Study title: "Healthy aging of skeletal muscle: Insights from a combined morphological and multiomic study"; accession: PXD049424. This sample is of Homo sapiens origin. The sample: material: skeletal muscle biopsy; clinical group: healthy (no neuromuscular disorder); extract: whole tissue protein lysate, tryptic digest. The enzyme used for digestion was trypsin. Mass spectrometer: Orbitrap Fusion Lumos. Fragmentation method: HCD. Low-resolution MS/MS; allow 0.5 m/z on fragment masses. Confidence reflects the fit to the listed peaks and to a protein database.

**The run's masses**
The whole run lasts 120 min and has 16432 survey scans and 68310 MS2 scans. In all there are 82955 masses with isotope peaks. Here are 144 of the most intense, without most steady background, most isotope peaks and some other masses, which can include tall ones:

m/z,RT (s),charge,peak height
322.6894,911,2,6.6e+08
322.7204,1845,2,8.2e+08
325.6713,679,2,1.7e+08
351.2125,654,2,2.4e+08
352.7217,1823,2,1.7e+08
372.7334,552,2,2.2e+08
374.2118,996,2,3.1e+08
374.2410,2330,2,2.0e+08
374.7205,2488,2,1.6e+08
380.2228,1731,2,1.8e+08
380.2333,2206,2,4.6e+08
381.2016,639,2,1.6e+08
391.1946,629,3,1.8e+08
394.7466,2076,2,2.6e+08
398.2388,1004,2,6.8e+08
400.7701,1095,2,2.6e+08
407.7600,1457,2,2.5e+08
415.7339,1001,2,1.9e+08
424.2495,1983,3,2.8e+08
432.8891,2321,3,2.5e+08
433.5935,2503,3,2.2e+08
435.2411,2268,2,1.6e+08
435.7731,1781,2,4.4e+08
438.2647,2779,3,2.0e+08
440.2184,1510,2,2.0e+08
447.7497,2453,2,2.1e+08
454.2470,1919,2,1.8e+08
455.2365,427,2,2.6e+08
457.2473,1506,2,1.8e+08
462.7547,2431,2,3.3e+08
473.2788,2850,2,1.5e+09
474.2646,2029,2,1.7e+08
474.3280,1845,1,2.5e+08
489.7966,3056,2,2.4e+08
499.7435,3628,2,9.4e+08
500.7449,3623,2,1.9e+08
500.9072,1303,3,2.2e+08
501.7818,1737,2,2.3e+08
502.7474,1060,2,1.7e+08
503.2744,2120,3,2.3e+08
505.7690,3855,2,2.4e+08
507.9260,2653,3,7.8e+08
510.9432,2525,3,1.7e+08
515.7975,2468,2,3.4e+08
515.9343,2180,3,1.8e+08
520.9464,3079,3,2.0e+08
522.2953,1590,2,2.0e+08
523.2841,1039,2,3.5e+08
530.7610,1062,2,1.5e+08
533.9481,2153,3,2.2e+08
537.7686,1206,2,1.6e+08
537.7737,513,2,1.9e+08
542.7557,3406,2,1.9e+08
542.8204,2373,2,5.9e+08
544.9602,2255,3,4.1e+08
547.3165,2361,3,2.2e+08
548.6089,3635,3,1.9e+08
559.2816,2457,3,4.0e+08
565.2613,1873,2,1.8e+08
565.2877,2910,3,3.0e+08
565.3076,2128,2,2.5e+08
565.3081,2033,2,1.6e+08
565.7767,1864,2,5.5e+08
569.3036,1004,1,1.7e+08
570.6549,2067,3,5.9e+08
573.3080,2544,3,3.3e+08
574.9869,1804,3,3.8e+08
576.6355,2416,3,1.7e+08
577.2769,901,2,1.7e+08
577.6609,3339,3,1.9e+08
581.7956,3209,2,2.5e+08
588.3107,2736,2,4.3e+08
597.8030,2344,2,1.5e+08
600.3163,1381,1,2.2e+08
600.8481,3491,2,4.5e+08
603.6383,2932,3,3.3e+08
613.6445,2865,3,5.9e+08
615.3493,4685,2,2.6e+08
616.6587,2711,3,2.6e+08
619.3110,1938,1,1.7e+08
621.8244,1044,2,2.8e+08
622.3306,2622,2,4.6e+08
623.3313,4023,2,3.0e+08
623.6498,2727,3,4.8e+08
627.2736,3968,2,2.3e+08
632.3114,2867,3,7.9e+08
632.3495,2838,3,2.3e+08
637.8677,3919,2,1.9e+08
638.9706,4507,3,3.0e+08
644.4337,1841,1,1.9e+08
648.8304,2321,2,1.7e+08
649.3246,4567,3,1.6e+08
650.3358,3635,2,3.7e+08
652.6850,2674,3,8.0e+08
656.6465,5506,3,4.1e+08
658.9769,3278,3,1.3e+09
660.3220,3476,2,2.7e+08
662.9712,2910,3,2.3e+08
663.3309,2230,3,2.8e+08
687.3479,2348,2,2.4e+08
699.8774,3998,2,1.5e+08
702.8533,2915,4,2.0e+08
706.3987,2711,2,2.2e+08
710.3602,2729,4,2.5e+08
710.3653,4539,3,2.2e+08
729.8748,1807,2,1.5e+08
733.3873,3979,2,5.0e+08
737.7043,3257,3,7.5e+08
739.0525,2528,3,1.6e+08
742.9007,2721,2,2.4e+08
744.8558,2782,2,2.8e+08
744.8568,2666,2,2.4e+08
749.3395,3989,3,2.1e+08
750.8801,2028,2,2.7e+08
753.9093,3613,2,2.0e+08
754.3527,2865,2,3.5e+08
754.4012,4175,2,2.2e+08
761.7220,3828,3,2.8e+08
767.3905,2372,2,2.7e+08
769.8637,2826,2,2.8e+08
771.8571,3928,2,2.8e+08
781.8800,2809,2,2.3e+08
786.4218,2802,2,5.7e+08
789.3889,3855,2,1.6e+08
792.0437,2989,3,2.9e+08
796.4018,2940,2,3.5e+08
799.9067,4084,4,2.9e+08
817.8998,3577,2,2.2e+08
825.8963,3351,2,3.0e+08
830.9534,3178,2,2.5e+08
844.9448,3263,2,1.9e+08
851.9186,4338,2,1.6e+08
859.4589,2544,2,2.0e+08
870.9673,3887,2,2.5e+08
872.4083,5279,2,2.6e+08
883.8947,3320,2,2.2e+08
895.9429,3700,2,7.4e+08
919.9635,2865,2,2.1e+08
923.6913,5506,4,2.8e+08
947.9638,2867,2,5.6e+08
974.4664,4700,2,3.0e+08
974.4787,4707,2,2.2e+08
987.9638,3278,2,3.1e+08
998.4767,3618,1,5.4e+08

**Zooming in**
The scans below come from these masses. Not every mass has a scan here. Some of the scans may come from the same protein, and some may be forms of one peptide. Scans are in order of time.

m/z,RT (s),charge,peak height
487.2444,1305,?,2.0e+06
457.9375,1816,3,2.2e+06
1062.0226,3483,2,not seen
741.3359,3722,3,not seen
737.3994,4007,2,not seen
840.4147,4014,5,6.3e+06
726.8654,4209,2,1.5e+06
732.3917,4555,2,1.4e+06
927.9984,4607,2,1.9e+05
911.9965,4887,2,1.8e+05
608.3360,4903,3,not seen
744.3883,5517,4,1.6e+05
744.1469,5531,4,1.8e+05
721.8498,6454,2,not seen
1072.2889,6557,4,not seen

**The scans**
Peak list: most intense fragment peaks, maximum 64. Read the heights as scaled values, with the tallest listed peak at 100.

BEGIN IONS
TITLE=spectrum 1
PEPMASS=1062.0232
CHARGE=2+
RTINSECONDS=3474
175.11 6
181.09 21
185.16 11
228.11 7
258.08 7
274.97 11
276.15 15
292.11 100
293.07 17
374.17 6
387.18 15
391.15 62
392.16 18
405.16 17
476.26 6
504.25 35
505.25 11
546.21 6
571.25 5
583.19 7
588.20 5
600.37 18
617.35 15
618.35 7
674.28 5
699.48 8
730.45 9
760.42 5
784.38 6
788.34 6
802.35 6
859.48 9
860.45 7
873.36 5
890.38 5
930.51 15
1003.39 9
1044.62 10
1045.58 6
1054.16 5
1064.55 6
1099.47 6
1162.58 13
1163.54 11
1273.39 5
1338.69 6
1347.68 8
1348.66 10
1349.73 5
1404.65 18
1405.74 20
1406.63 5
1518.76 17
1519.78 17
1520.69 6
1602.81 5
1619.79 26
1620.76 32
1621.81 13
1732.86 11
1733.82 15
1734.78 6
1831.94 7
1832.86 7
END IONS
Leading candidate: YQVITNGGQCEAELIVEEK [90%]
From: Myosin-binding protein C, fast-type (MYBPC2, Q14324)
Labelled peaks: 276.15 -> y2, 405.16 -> y3, 617.35 -> y5, 730.45 -> y6, 859.48 -> y7, 930.51 -> y8, 1162.58 -> y10, 1347.68 -> y12, 674.28 -> y12²⁺, 1404.65 -> y13, 1518.76 -> y14, 1732.86 -> y16, 1831.94 -> y17, 292.11 -> b2, 391.15 -> b3, 1064.55 -> b10, 258.08 -> y2-H2O, 387.18 -> y3-H2O, 600.37 -> y5-NH3, 274.97 -> b2-NH3, 374.17 -> b3-NH3, 588.20 -> b5-NH3, 476.26 -> a4, 504.25 -> y4 or b4, 1619.79 -> y15 or b15, 392.16 -> b3 M+1, 618.35 -> y5 M+1, 1163.54 -> y10 M+1, 1519.78 -> y14 M+1, 1733.82 -> y16 M+1, 1832.86 -> y17 M+1

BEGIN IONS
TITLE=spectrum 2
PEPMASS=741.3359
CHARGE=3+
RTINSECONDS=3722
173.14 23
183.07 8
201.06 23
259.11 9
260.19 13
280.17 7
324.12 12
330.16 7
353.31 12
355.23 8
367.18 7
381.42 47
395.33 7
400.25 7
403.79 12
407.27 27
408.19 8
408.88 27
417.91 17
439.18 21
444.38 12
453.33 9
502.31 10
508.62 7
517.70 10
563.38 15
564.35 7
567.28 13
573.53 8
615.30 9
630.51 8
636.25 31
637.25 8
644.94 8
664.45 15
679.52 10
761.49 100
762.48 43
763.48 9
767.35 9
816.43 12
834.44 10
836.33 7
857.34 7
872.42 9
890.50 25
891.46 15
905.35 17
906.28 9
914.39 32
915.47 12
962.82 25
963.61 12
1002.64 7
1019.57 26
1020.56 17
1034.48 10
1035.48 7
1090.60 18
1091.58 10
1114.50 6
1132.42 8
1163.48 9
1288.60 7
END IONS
Leading candidate: EAPPEDQS[+79.9663]PTAEEPTGVFLK [98%]
From: Myosin-binding protein C, fast-type (MYBPC2, Q14324)
Labelled peaks: 260.19 -> y2, 407.27 -> y3, 563.38 -> y5, 664.45 -> y6, 761.49 -> y7, 381.42 -> y7²⁺, 890.50 -> y8, 1019.57 -> y9, 1090.60 -> y10, 1288.60 -> y12, 644.94 -> y12²⁺, 914.39 -> y16²⁺, 201.06 -> b2, 395.33 -> b4, 767.35 -> b7, 1132.42 -> b10, 872.42 -> y8-H2O, 679.52 -> y13-H3PO4²⁺, 183.07 -> b2-H2O, 280.17 -> b3-H2O, 836.33 -> b8-H3PO4, 1034.48 -> b10-H3PO4, 1114.50 -> b10-H2O, 517.70 -> b10-H3PO4²⁺, 173.14 -> a2, 367.18 -> a4, 962.82 -> y17²⁺ or y18-H3PO4²⁺, 408.19 -> y3 M+1, 564.35 -> y5 M+1, 762.48 -> y7 M+1, 891.46 -> y8 M+1, 1020.56 -> y9 M+1, 1035.48 -> b10-H3PO4 M+1, 1091.58 -> y10 M+1

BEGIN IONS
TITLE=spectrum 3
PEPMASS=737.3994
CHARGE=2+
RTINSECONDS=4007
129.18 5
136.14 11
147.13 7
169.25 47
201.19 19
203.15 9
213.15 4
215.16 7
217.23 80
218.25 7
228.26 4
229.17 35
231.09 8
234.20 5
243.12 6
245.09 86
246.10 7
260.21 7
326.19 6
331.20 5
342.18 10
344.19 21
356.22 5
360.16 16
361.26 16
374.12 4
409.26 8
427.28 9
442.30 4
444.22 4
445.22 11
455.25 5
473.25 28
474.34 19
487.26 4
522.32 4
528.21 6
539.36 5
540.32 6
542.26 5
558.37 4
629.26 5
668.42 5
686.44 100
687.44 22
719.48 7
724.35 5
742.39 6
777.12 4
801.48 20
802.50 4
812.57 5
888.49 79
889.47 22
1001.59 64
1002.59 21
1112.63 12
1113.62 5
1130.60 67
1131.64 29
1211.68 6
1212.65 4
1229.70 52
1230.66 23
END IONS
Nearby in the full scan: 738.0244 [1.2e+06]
Leading candidate: LMVEISDPDLTLK [99%]
From: Myosin-binding protein C, fast-type (MYBPC2, Q14324)
Labelled peaks: 147.13 -> y1, 260.21 -> y2, 361.26 -> y3, 474.34 -> y4, 686.44 -> y6, 801.48 -> y7, 888.49 -> y8, 1001.59 -> y9, 1130.60 -> y10, 1229.70 -> y11, 245.09 -> b2, 344.19 -> b3, 473.25 -> b4, 129.18 -> y1-H2O, 243.12 -> y2-NH3, 668.42 -> y6-H2O, 1112.63 -> y10-H2O, 1211.68 -> y11-H2O, 326.19 -> b3-H2O, 455.25 -> b4-H2O, 217.23 -> a2, 445.22 -> a4, 558.37 -> a5, 687.44 -> y6 M+1, 802.50 -> y7 M+1, 889.47 -> y8 M+1, 1002.59 -> y9 M+1, 1131.64 -> y10 M+1, 1230.66 -> y11 M+1

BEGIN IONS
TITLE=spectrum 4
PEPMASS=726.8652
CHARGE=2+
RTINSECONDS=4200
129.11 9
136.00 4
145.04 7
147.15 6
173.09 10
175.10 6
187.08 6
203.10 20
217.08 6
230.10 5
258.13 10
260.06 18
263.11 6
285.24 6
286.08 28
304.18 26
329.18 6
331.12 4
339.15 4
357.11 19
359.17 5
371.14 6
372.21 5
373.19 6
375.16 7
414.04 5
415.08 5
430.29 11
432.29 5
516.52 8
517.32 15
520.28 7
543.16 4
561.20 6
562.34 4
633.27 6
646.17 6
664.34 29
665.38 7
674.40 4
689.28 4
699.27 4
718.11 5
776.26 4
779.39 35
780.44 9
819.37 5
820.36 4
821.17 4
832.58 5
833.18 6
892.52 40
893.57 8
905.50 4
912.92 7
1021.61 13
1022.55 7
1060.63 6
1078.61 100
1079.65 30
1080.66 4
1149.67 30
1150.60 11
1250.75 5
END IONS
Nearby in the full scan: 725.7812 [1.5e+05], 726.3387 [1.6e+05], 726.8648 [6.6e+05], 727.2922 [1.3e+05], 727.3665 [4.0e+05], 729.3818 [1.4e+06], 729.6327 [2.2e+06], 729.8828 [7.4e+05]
Leading candidate: SDTAGELDFSGLLK [99%]
From: Myosin-binding protein C, fast-type (MYBPC2, Q14324)
Labelled peaks: 147.15 -> y1, 260.06 -> y2, 373.19 -> y3, 430.29 -> y4, 517.32 -> y5, 664.34 -> y6, 779.39 -> y7, 892.52 -> y8, 1021.61 -> y9, 1078.61 -> y10, 1149.67 -> y11, 1250.75 -> y12, 203.10 -> b2, 304.18 -> b3, 375.16 -> b4, 432.29 -> b5, 561.20 -> b6, 674.40 -> b7, 129.11 -> y1-H2O, 1060.63 -> y10-H2O, 286.08 -> b3-H2O, 357.11 -> b4-H2O, 543.16 -> b6-H2O, 175.10 -> a2, 665.38 -> y6 M+1, 780.44 -> y7 M+1, 893.57 -> y8 M+1, 1022.55 -> y9 M+1, 1079.65 -> y10 M+1, 1150.60 -> y11 M+1

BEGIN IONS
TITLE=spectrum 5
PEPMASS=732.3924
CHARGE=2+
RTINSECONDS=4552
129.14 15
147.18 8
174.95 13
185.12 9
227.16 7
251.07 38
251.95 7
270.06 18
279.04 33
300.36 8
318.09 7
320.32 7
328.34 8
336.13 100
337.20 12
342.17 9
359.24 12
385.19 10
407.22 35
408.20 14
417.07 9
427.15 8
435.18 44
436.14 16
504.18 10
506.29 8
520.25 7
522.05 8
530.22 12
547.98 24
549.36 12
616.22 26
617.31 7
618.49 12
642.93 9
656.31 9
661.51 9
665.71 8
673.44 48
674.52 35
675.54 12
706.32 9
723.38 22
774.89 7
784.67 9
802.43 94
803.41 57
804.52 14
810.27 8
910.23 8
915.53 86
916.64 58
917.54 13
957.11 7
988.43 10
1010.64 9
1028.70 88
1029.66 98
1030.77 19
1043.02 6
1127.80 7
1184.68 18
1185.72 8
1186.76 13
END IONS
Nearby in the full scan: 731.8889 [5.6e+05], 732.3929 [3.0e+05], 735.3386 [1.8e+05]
Leading candidate: DYGVLLEGSGLALR at M+1 [90%]
From: Thioredoxin-dependent peroxide reductase, mitochondrial (PRDX3, P30048)
Labelled peaks: 359.24 -> y3, 616.22 -> y6, 673.44 -> y7, 802.43 -> y8, 915.53 -> y9, 1028.70 -> y10, 1127.80 -> y11, 1184.68 -> y12, 279.04 -> b2, 336.13 -> b3, 435.18 -> b4, 342.17 -> y3-NH3, 656.31 -> y7-NH3, 328.34 -> y7-H2O²⁺, 1010.64 -> y10-H2O, 318.09 -> b3-H2O, 417.07 -> b4-H2O, 530.22 -> b5-H2O, 251.07 -> a2, 407.22 -> a4, 520.25 -> a5, 436.14 -> b4 M+1, 617.31 -> y6 M+1, 803.41 -> y8 M+1, 916.64 -> y9 M+1, 1185.72 -> y12 M+1

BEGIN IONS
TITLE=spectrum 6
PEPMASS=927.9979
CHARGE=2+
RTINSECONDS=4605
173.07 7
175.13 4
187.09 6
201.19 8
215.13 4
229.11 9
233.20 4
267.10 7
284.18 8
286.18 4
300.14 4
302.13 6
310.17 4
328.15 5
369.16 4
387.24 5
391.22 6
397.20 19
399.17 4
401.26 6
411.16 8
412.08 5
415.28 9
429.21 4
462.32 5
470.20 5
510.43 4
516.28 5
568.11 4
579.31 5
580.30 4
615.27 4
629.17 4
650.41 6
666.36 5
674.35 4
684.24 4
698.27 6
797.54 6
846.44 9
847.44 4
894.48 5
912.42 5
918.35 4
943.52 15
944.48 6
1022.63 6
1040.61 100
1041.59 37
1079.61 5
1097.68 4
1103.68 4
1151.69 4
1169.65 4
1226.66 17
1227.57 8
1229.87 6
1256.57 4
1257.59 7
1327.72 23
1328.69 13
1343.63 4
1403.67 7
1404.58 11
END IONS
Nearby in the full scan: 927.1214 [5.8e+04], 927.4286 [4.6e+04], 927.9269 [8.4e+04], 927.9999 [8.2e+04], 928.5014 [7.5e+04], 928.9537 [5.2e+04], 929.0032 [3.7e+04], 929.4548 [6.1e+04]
Leading candidate: LDVSITGEPPPVATW[+31.9898]LK [85%]; something else [15%]
From: Myosin-binding protein C, fast-type (MYBPC2, Q14324)
Labelled peaks: 579.31 -> y4, 650.41 -> y5, 846.44 -> y7, 943.52 -> y8, 1040.61 -> y9, 1169.65 -> y10, 1226.66 -> y11, 1327.72 -> y12, 229.11 -> b2, 328.15 -> b3, 415.28 -> b4, 912.42 -> b9, 1022.63 -> y9-H2O, 1151.69 -> y10-H2O, 310.17 -> b3-H2O, 397.20 -> b4-H2O, 510.43 -> b5-H2O, 797.54 -> b8-H2O, 894.48 -> b9-H2O, 201.19 -> a2, 300.14 -> a3, 387.24 -> a4, 847.44 -> y7 M+1, 944.48 -> y8 M+1, 1041.59 -> y9 M+1, 1227.57 -> y11 M+1, 1328.69 -> y12 M+1

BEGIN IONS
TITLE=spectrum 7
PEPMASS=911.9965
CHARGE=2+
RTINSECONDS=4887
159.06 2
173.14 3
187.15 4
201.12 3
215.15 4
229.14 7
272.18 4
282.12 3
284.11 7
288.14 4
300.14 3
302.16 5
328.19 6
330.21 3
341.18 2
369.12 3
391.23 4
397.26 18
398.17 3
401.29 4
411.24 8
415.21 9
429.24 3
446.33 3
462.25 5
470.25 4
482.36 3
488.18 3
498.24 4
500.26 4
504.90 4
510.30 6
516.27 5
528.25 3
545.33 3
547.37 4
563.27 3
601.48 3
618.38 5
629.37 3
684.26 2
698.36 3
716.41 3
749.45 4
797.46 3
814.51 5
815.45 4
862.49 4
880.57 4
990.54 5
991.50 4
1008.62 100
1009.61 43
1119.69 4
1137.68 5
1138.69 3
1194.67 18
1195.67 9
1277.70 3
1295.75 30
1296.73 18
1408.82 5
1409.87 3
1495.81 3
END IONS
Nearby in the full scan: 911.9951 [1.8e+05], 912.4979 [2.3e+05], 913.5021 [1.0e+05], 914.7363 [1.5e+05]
Relative to scan 6, this peptide measures about 32.00 Da lighter. Recurring here: scan 6's b2, b3 and b4. Shifted by that mass: scan 6's y4 to 547.37, y5 to 618.38, y7 to 814.51, y9 to 1008.62, y10 to 1137.68.
Leading candidate: LDVSITGEPPPVATWLK [90%]
From: Myosin-binding protein C, fast-type (MYBPC2, Q14324)
Labelled peaks: 446.33 -> y3, 547.37 -> y4, 618.38 -> y5, 814.51 -> y7, 1008.62 -> y9, 504.90 -> y9²⁺, 1137.68 -> y10, 1194.67 -> y11, 1295.75 -> y12, 1408.82 -> y13, 1495.81 -> y14, 229.14 -> b2, 328.19 -> b3, 415.21 -> b4, 528.25 -> b5, 629.37 -> b6, 815.45 -> b8, 429.24 -> y3-NH3, 990.54 -> y9-H2O, 1119.69 -> y10-H2O, 1277.70 -> y12-H2O, 397.26 -> b4-H2O, 510.30 -> b5-H2O, 201.12 -> a2, 300.14 -> a3, 500.26 -> a5, 159.06 -> imm. W, 398.17 -> b4-H2O M+1, 1138.69 -> y10 M+1, 1195.67 -> y11 M+1, 1296.73 -> y12 M+1, 1409.87 -> y13 M+1

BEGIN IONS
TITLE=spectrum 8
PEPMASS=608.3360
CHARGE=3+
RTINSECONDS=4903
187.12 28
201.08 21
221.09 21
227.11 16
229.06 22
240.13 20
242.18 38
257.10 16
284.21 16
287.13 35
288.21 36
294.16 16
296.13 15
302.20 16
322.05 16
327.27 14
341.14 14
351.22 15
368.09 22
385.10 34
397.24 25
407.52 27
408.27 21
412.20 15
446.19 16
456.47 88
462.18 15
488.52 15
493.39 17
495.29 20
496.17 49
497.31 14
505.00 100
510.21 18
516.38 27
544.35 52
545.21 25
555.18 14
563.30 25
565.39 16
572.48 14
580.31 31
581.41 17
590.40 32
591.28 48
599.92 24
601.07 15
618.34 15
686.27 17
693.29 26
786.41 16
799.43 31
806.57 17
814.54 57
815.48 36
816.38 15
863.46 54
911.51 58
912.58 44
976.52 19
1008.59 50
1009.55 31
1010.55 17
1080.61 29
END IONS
Same neutral mass as scan 7, at another charge and at about the same time. Shared peaks include that scan's b2, y3, y5, y7, y9 and y9²⁺.
Leading candidate: LDVSITGEPPPVATWLK [90%]
From: Myosin-binding protein C, fast-type (MYBPC2, Q14324)
Labelled peaks: 446.19 -> y3, 618.34 -> y5, 814.54 -> y7, 911.51 -> y8, 456.47 -> y8²⁺, 1008.59 -> y9, 505.00 -> y9²⁺, 229.06 -> b2, 686.27 -> b7, 242.18 -> y2-H2O, 397.24 -> b4-H2O, 201.08 -> a2, 912.58 -> y8 M+1

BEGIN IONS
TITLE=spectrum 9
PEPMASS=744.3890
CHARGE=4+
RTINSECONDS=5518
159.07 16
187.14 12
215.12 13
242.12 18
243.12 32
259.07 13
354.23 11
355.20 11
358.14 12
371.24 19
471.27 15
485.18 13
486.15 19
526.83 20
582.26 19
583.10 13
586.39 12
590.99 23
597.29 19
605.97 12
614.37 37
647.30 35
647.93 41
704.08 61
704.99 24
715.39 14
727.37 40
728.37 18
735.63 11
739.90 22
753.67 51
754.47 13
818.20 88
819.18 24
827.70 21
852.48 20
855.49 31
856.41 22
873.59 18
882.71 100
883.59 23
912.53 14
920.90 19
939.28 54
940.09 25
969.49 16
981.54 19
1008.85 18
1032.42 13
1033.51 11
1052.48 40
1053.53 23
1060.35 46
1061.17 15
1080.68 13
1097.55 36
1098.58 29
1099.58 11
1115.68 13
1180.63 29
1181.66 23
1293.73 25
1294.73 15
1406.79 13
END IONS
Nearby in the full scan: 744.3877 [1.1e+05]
Leading candidate: KLEDQLQGGQ[+0.9840]LEEVILQAEHELNLAR [50%]; KLEDQLQGGQLEEVILQAEHELNLAR at M+1 [25%]; KLEDQLQGGQLEEVILQ[+0.9840]AEHELNLAR [10%]; something else [15%]
From: NADH dehydrogenase [ubiquinone] 1 alpha subcomplex subunit 5 (NDUFA5, Q16718)
Labelled peaks, assuming the first: 586.39 -> y5, 715.39 -> y6, 852.48 -> y7, 981.54 -> y8, 1052.48 -> y9, 526.83 -> y9²⁺, 1180.63 -> y10, 590.99 -> y10²⁺, 1293.73 -> y11, 647.30 -> y11²⁺, 1406.79 -> y12, 704.08 -> y12²⁺, 753.67 -> y13²⁺, 818.20 -> y14²⁺, 882.71 -> y15²⁺, 939.28 -> y16²⁺, 1032.42 -> y18²⁺, 1060.35 -> y19²⁺, 242.12 -> b2, 371.24 -> b3, 486.15 -> b4, 614.37 -> b5, 727.37 -> b6, 855.49 -> b7, 912.53 -> b8, 969.49 -> b9, 735.63 -> b13²⁺, 1115.68 -> y20-H2O²⁺, 354.23 -> b3-NH3, 597.29 -> b5-NH3, 739.90 -> p-H2O⁴⁺, 728.37 -> b6 M+1, 1053.53 -> y9 M+1, 1181.66 -> y10 M+1, 1294.73 -> y11 M+1

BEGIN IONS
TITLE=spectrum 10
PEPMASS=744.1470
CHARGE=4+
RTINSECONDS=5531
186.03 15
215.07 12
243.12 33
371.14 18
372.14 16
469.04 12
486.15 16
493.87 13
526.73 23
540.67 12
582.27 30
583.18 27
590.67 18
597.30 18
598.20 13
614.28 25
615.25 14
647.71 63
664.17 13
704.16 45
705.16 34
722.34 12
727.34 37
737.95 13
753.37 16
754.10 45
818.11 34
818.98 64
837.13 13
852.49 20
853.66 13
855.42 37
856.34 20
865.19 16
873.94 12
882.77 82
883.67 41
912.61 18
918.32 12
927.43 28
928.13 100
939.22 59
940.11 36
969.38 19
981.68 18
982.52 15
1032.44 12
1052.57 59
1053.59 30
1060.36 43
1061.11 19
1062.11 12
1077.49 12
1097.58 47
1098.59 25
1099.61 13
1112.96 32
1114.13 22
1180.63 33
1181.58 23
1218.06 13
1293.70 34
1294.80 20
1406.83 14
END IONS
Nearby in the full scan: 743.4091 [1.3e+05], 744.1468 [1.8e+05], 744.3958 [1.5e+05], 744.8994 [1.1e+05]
Leading candidate: KLEDQLQGGQLEEVILQAEHELNLAR [99%]
From: NADH dehydrogenase [ubiquinone] 1 alpha subcomplex subunit 5 (NDUFA5, Q16718)
Labelled peaks: 852.49 -> y7, 1052.57 -> y9, 526.73 -> y9²⁺, 1180.63 -> y10, 1293.70 -> y11, 1406.83 -> y12, 704.16 -> y12²⁺, 753.37 -> y13²⁺, 818.11 -> y14²⁺, 882.77 -> y15²⁺, 939.22 -> y16²⁺, 1060.36 -> y19²⁺, 371.14 -> b3, 186.03 -> b3²⁺, 486.15 -> b4, 614.28 -> b5, 727.34 -> b6, 855.42 -> b7, 912.61 -> b8, 969.38 -> b9, 1097.58 -> b10, 597.30 -> b5-NH3, 853.66 -> y7 M+1, 856.34 -> b7 M+1, 1053.59 -> y9 M+1, 1098.59 -> b10 M+1, 1181.58 -> y10 M+1, 1294.80 -> y11 M+1

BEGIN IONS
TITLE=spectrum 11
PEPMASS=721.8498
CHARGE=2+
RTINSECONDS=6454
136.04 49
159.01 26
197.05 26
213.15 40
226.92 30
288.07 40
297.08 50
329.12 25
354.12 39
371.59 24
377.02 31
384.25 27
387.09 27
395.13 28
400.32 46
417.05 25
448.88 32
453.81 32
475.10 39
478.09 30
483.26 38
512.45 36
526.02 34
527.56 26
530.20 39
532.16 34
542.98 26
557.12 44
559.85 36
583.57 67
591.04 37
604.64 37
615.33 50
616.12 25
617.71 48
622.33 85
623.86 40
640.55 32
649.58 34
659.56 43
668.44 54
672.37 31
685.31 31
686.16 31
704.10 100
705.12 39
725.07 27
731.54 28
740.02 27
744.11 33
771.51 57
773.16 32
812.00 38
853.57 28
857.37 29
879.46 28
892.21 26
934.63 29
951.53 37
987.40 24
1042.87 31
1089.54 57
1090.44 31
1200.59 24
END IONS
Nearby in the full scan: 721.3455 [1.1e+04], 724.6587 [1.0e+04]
Leading candidate: no confident match

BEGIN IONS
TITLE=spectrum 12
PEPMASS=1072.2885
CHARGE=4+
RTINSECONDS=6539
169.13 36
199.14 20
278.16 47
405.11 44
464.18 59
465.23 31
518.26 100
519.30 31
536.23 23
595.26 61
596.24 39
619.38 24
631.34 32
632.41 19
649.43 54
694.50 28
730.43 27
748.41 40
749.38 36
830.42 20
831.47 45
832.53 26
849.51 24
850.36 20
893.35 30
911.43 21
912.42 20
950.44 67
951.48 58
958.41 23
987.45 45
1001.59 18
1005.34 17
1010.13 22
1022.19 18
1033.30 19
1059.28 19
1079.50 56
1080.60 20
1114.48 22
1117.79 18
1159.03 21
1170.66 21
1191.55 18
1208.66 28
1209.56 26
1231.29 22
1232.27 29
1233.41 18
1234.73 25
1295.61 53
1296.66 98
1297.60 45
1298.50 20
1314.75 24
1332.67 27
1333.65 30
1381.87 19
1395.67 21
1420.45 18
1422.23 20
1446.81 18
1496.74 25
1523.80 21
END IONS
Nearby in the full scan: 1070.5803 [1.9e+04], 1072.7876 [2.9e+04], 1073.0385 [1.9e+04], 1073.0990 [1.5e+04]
Leading candidate: EPPVLIVTPLEDQQVFVGDRVEMAVEVSEEGAQVMWMK at M+1 [50%]; EPPVLIVTPLEDQQVFVGDR[+0.9840]VEMAVEVSEEGAQVMWMK [35%]; something else [15%]
Either deamidation, or the instrument picked a heavier isotope.
From: Myosin-binding protein C, fast-type (MYBPC2, Q14324)
Labelled peaks, assuming the first: 278.16 -> y2, 464.18 -> y3, 595.26 -> y4, 893.35 -> y7, 950.44 -> y8, 1079.50 -> y9, 1208.66 -> y10, 1295.61 -> y11, 1523.80 -> y13, 1033.30 -> y27³⁺, 536.23 -> b5, 649.43 -> b6, 748.41 -> b7, 849.51 -> b8, 1231.29 -> b22²⁺, 1296.66 -> b23²⁺, 1332.67 -> b24²⁺, 1381.87 -> b25²⁺, 518.26 -> b5-H2O, 631.34 -> b6-H2O, 730.43 -> b7-H2O, 831.47 -> b8-H2O, 1170.66 -> b11-H2O, 199.14 -> a2, 1191.55 -> y10-NH3 or y21²⁺, 519.30 -> b5-H2O M+1, 832.53 -> b8-H2O M+1, 1080.60 -> y9 M+1, 1209.56 -> y10 M+1

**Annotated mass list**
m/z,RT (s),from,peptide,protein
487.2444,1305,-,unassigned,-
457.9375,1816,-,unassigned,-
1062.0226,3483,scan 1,YQVITNGGQCEAELIVEEK,MYBPC2
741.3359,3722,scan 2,EAPPEDQS[+79.9663]PTAEEPTGVFLK,MYBPC2
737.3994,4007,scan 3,LMVEISDPDLTLK,MYBPC2
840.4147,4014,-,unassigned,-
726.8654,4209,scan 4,SDTAGELDFSGLLK,MYBPC2
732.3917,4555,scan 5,DYGVLLEGSGLALR at M+1,PRDX3
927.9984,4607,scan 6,LDVSITGEPPPVATW[+31.9898]LK,MYBPC2
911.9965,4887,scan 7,LDVSITGEPPPVATWLK,MYBPC2
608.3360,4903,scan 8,LDVSITGEPPPVATWLK,MYBPC2
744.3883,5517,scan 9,KLEDQLQGGQ[+0.9840]LEEVILQAEHELNLAR (modification uncertain),NDUFA5
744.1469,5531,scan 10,KLEDQLQGGQLEEVILQAEHELNLAR,NDUFA5
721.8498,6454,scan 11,unassigned,-
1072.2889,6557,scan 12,EPPVLIVTPLEDQQVFVGDRVEMAVEVSEEGAQVMWMK at M+1 (uncertain),MYBPC2

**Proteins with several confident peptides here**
- Scans 1, 2, 3, 4, 6, 7, 8 and 12: 6 peptides of Myosin-binding protein C, fast-type (MYBPC2, Q14324). These scans cover residues 37-56, 176-189, 276-288, 343-380, 419-437 and 564-580 of its 1141 residues.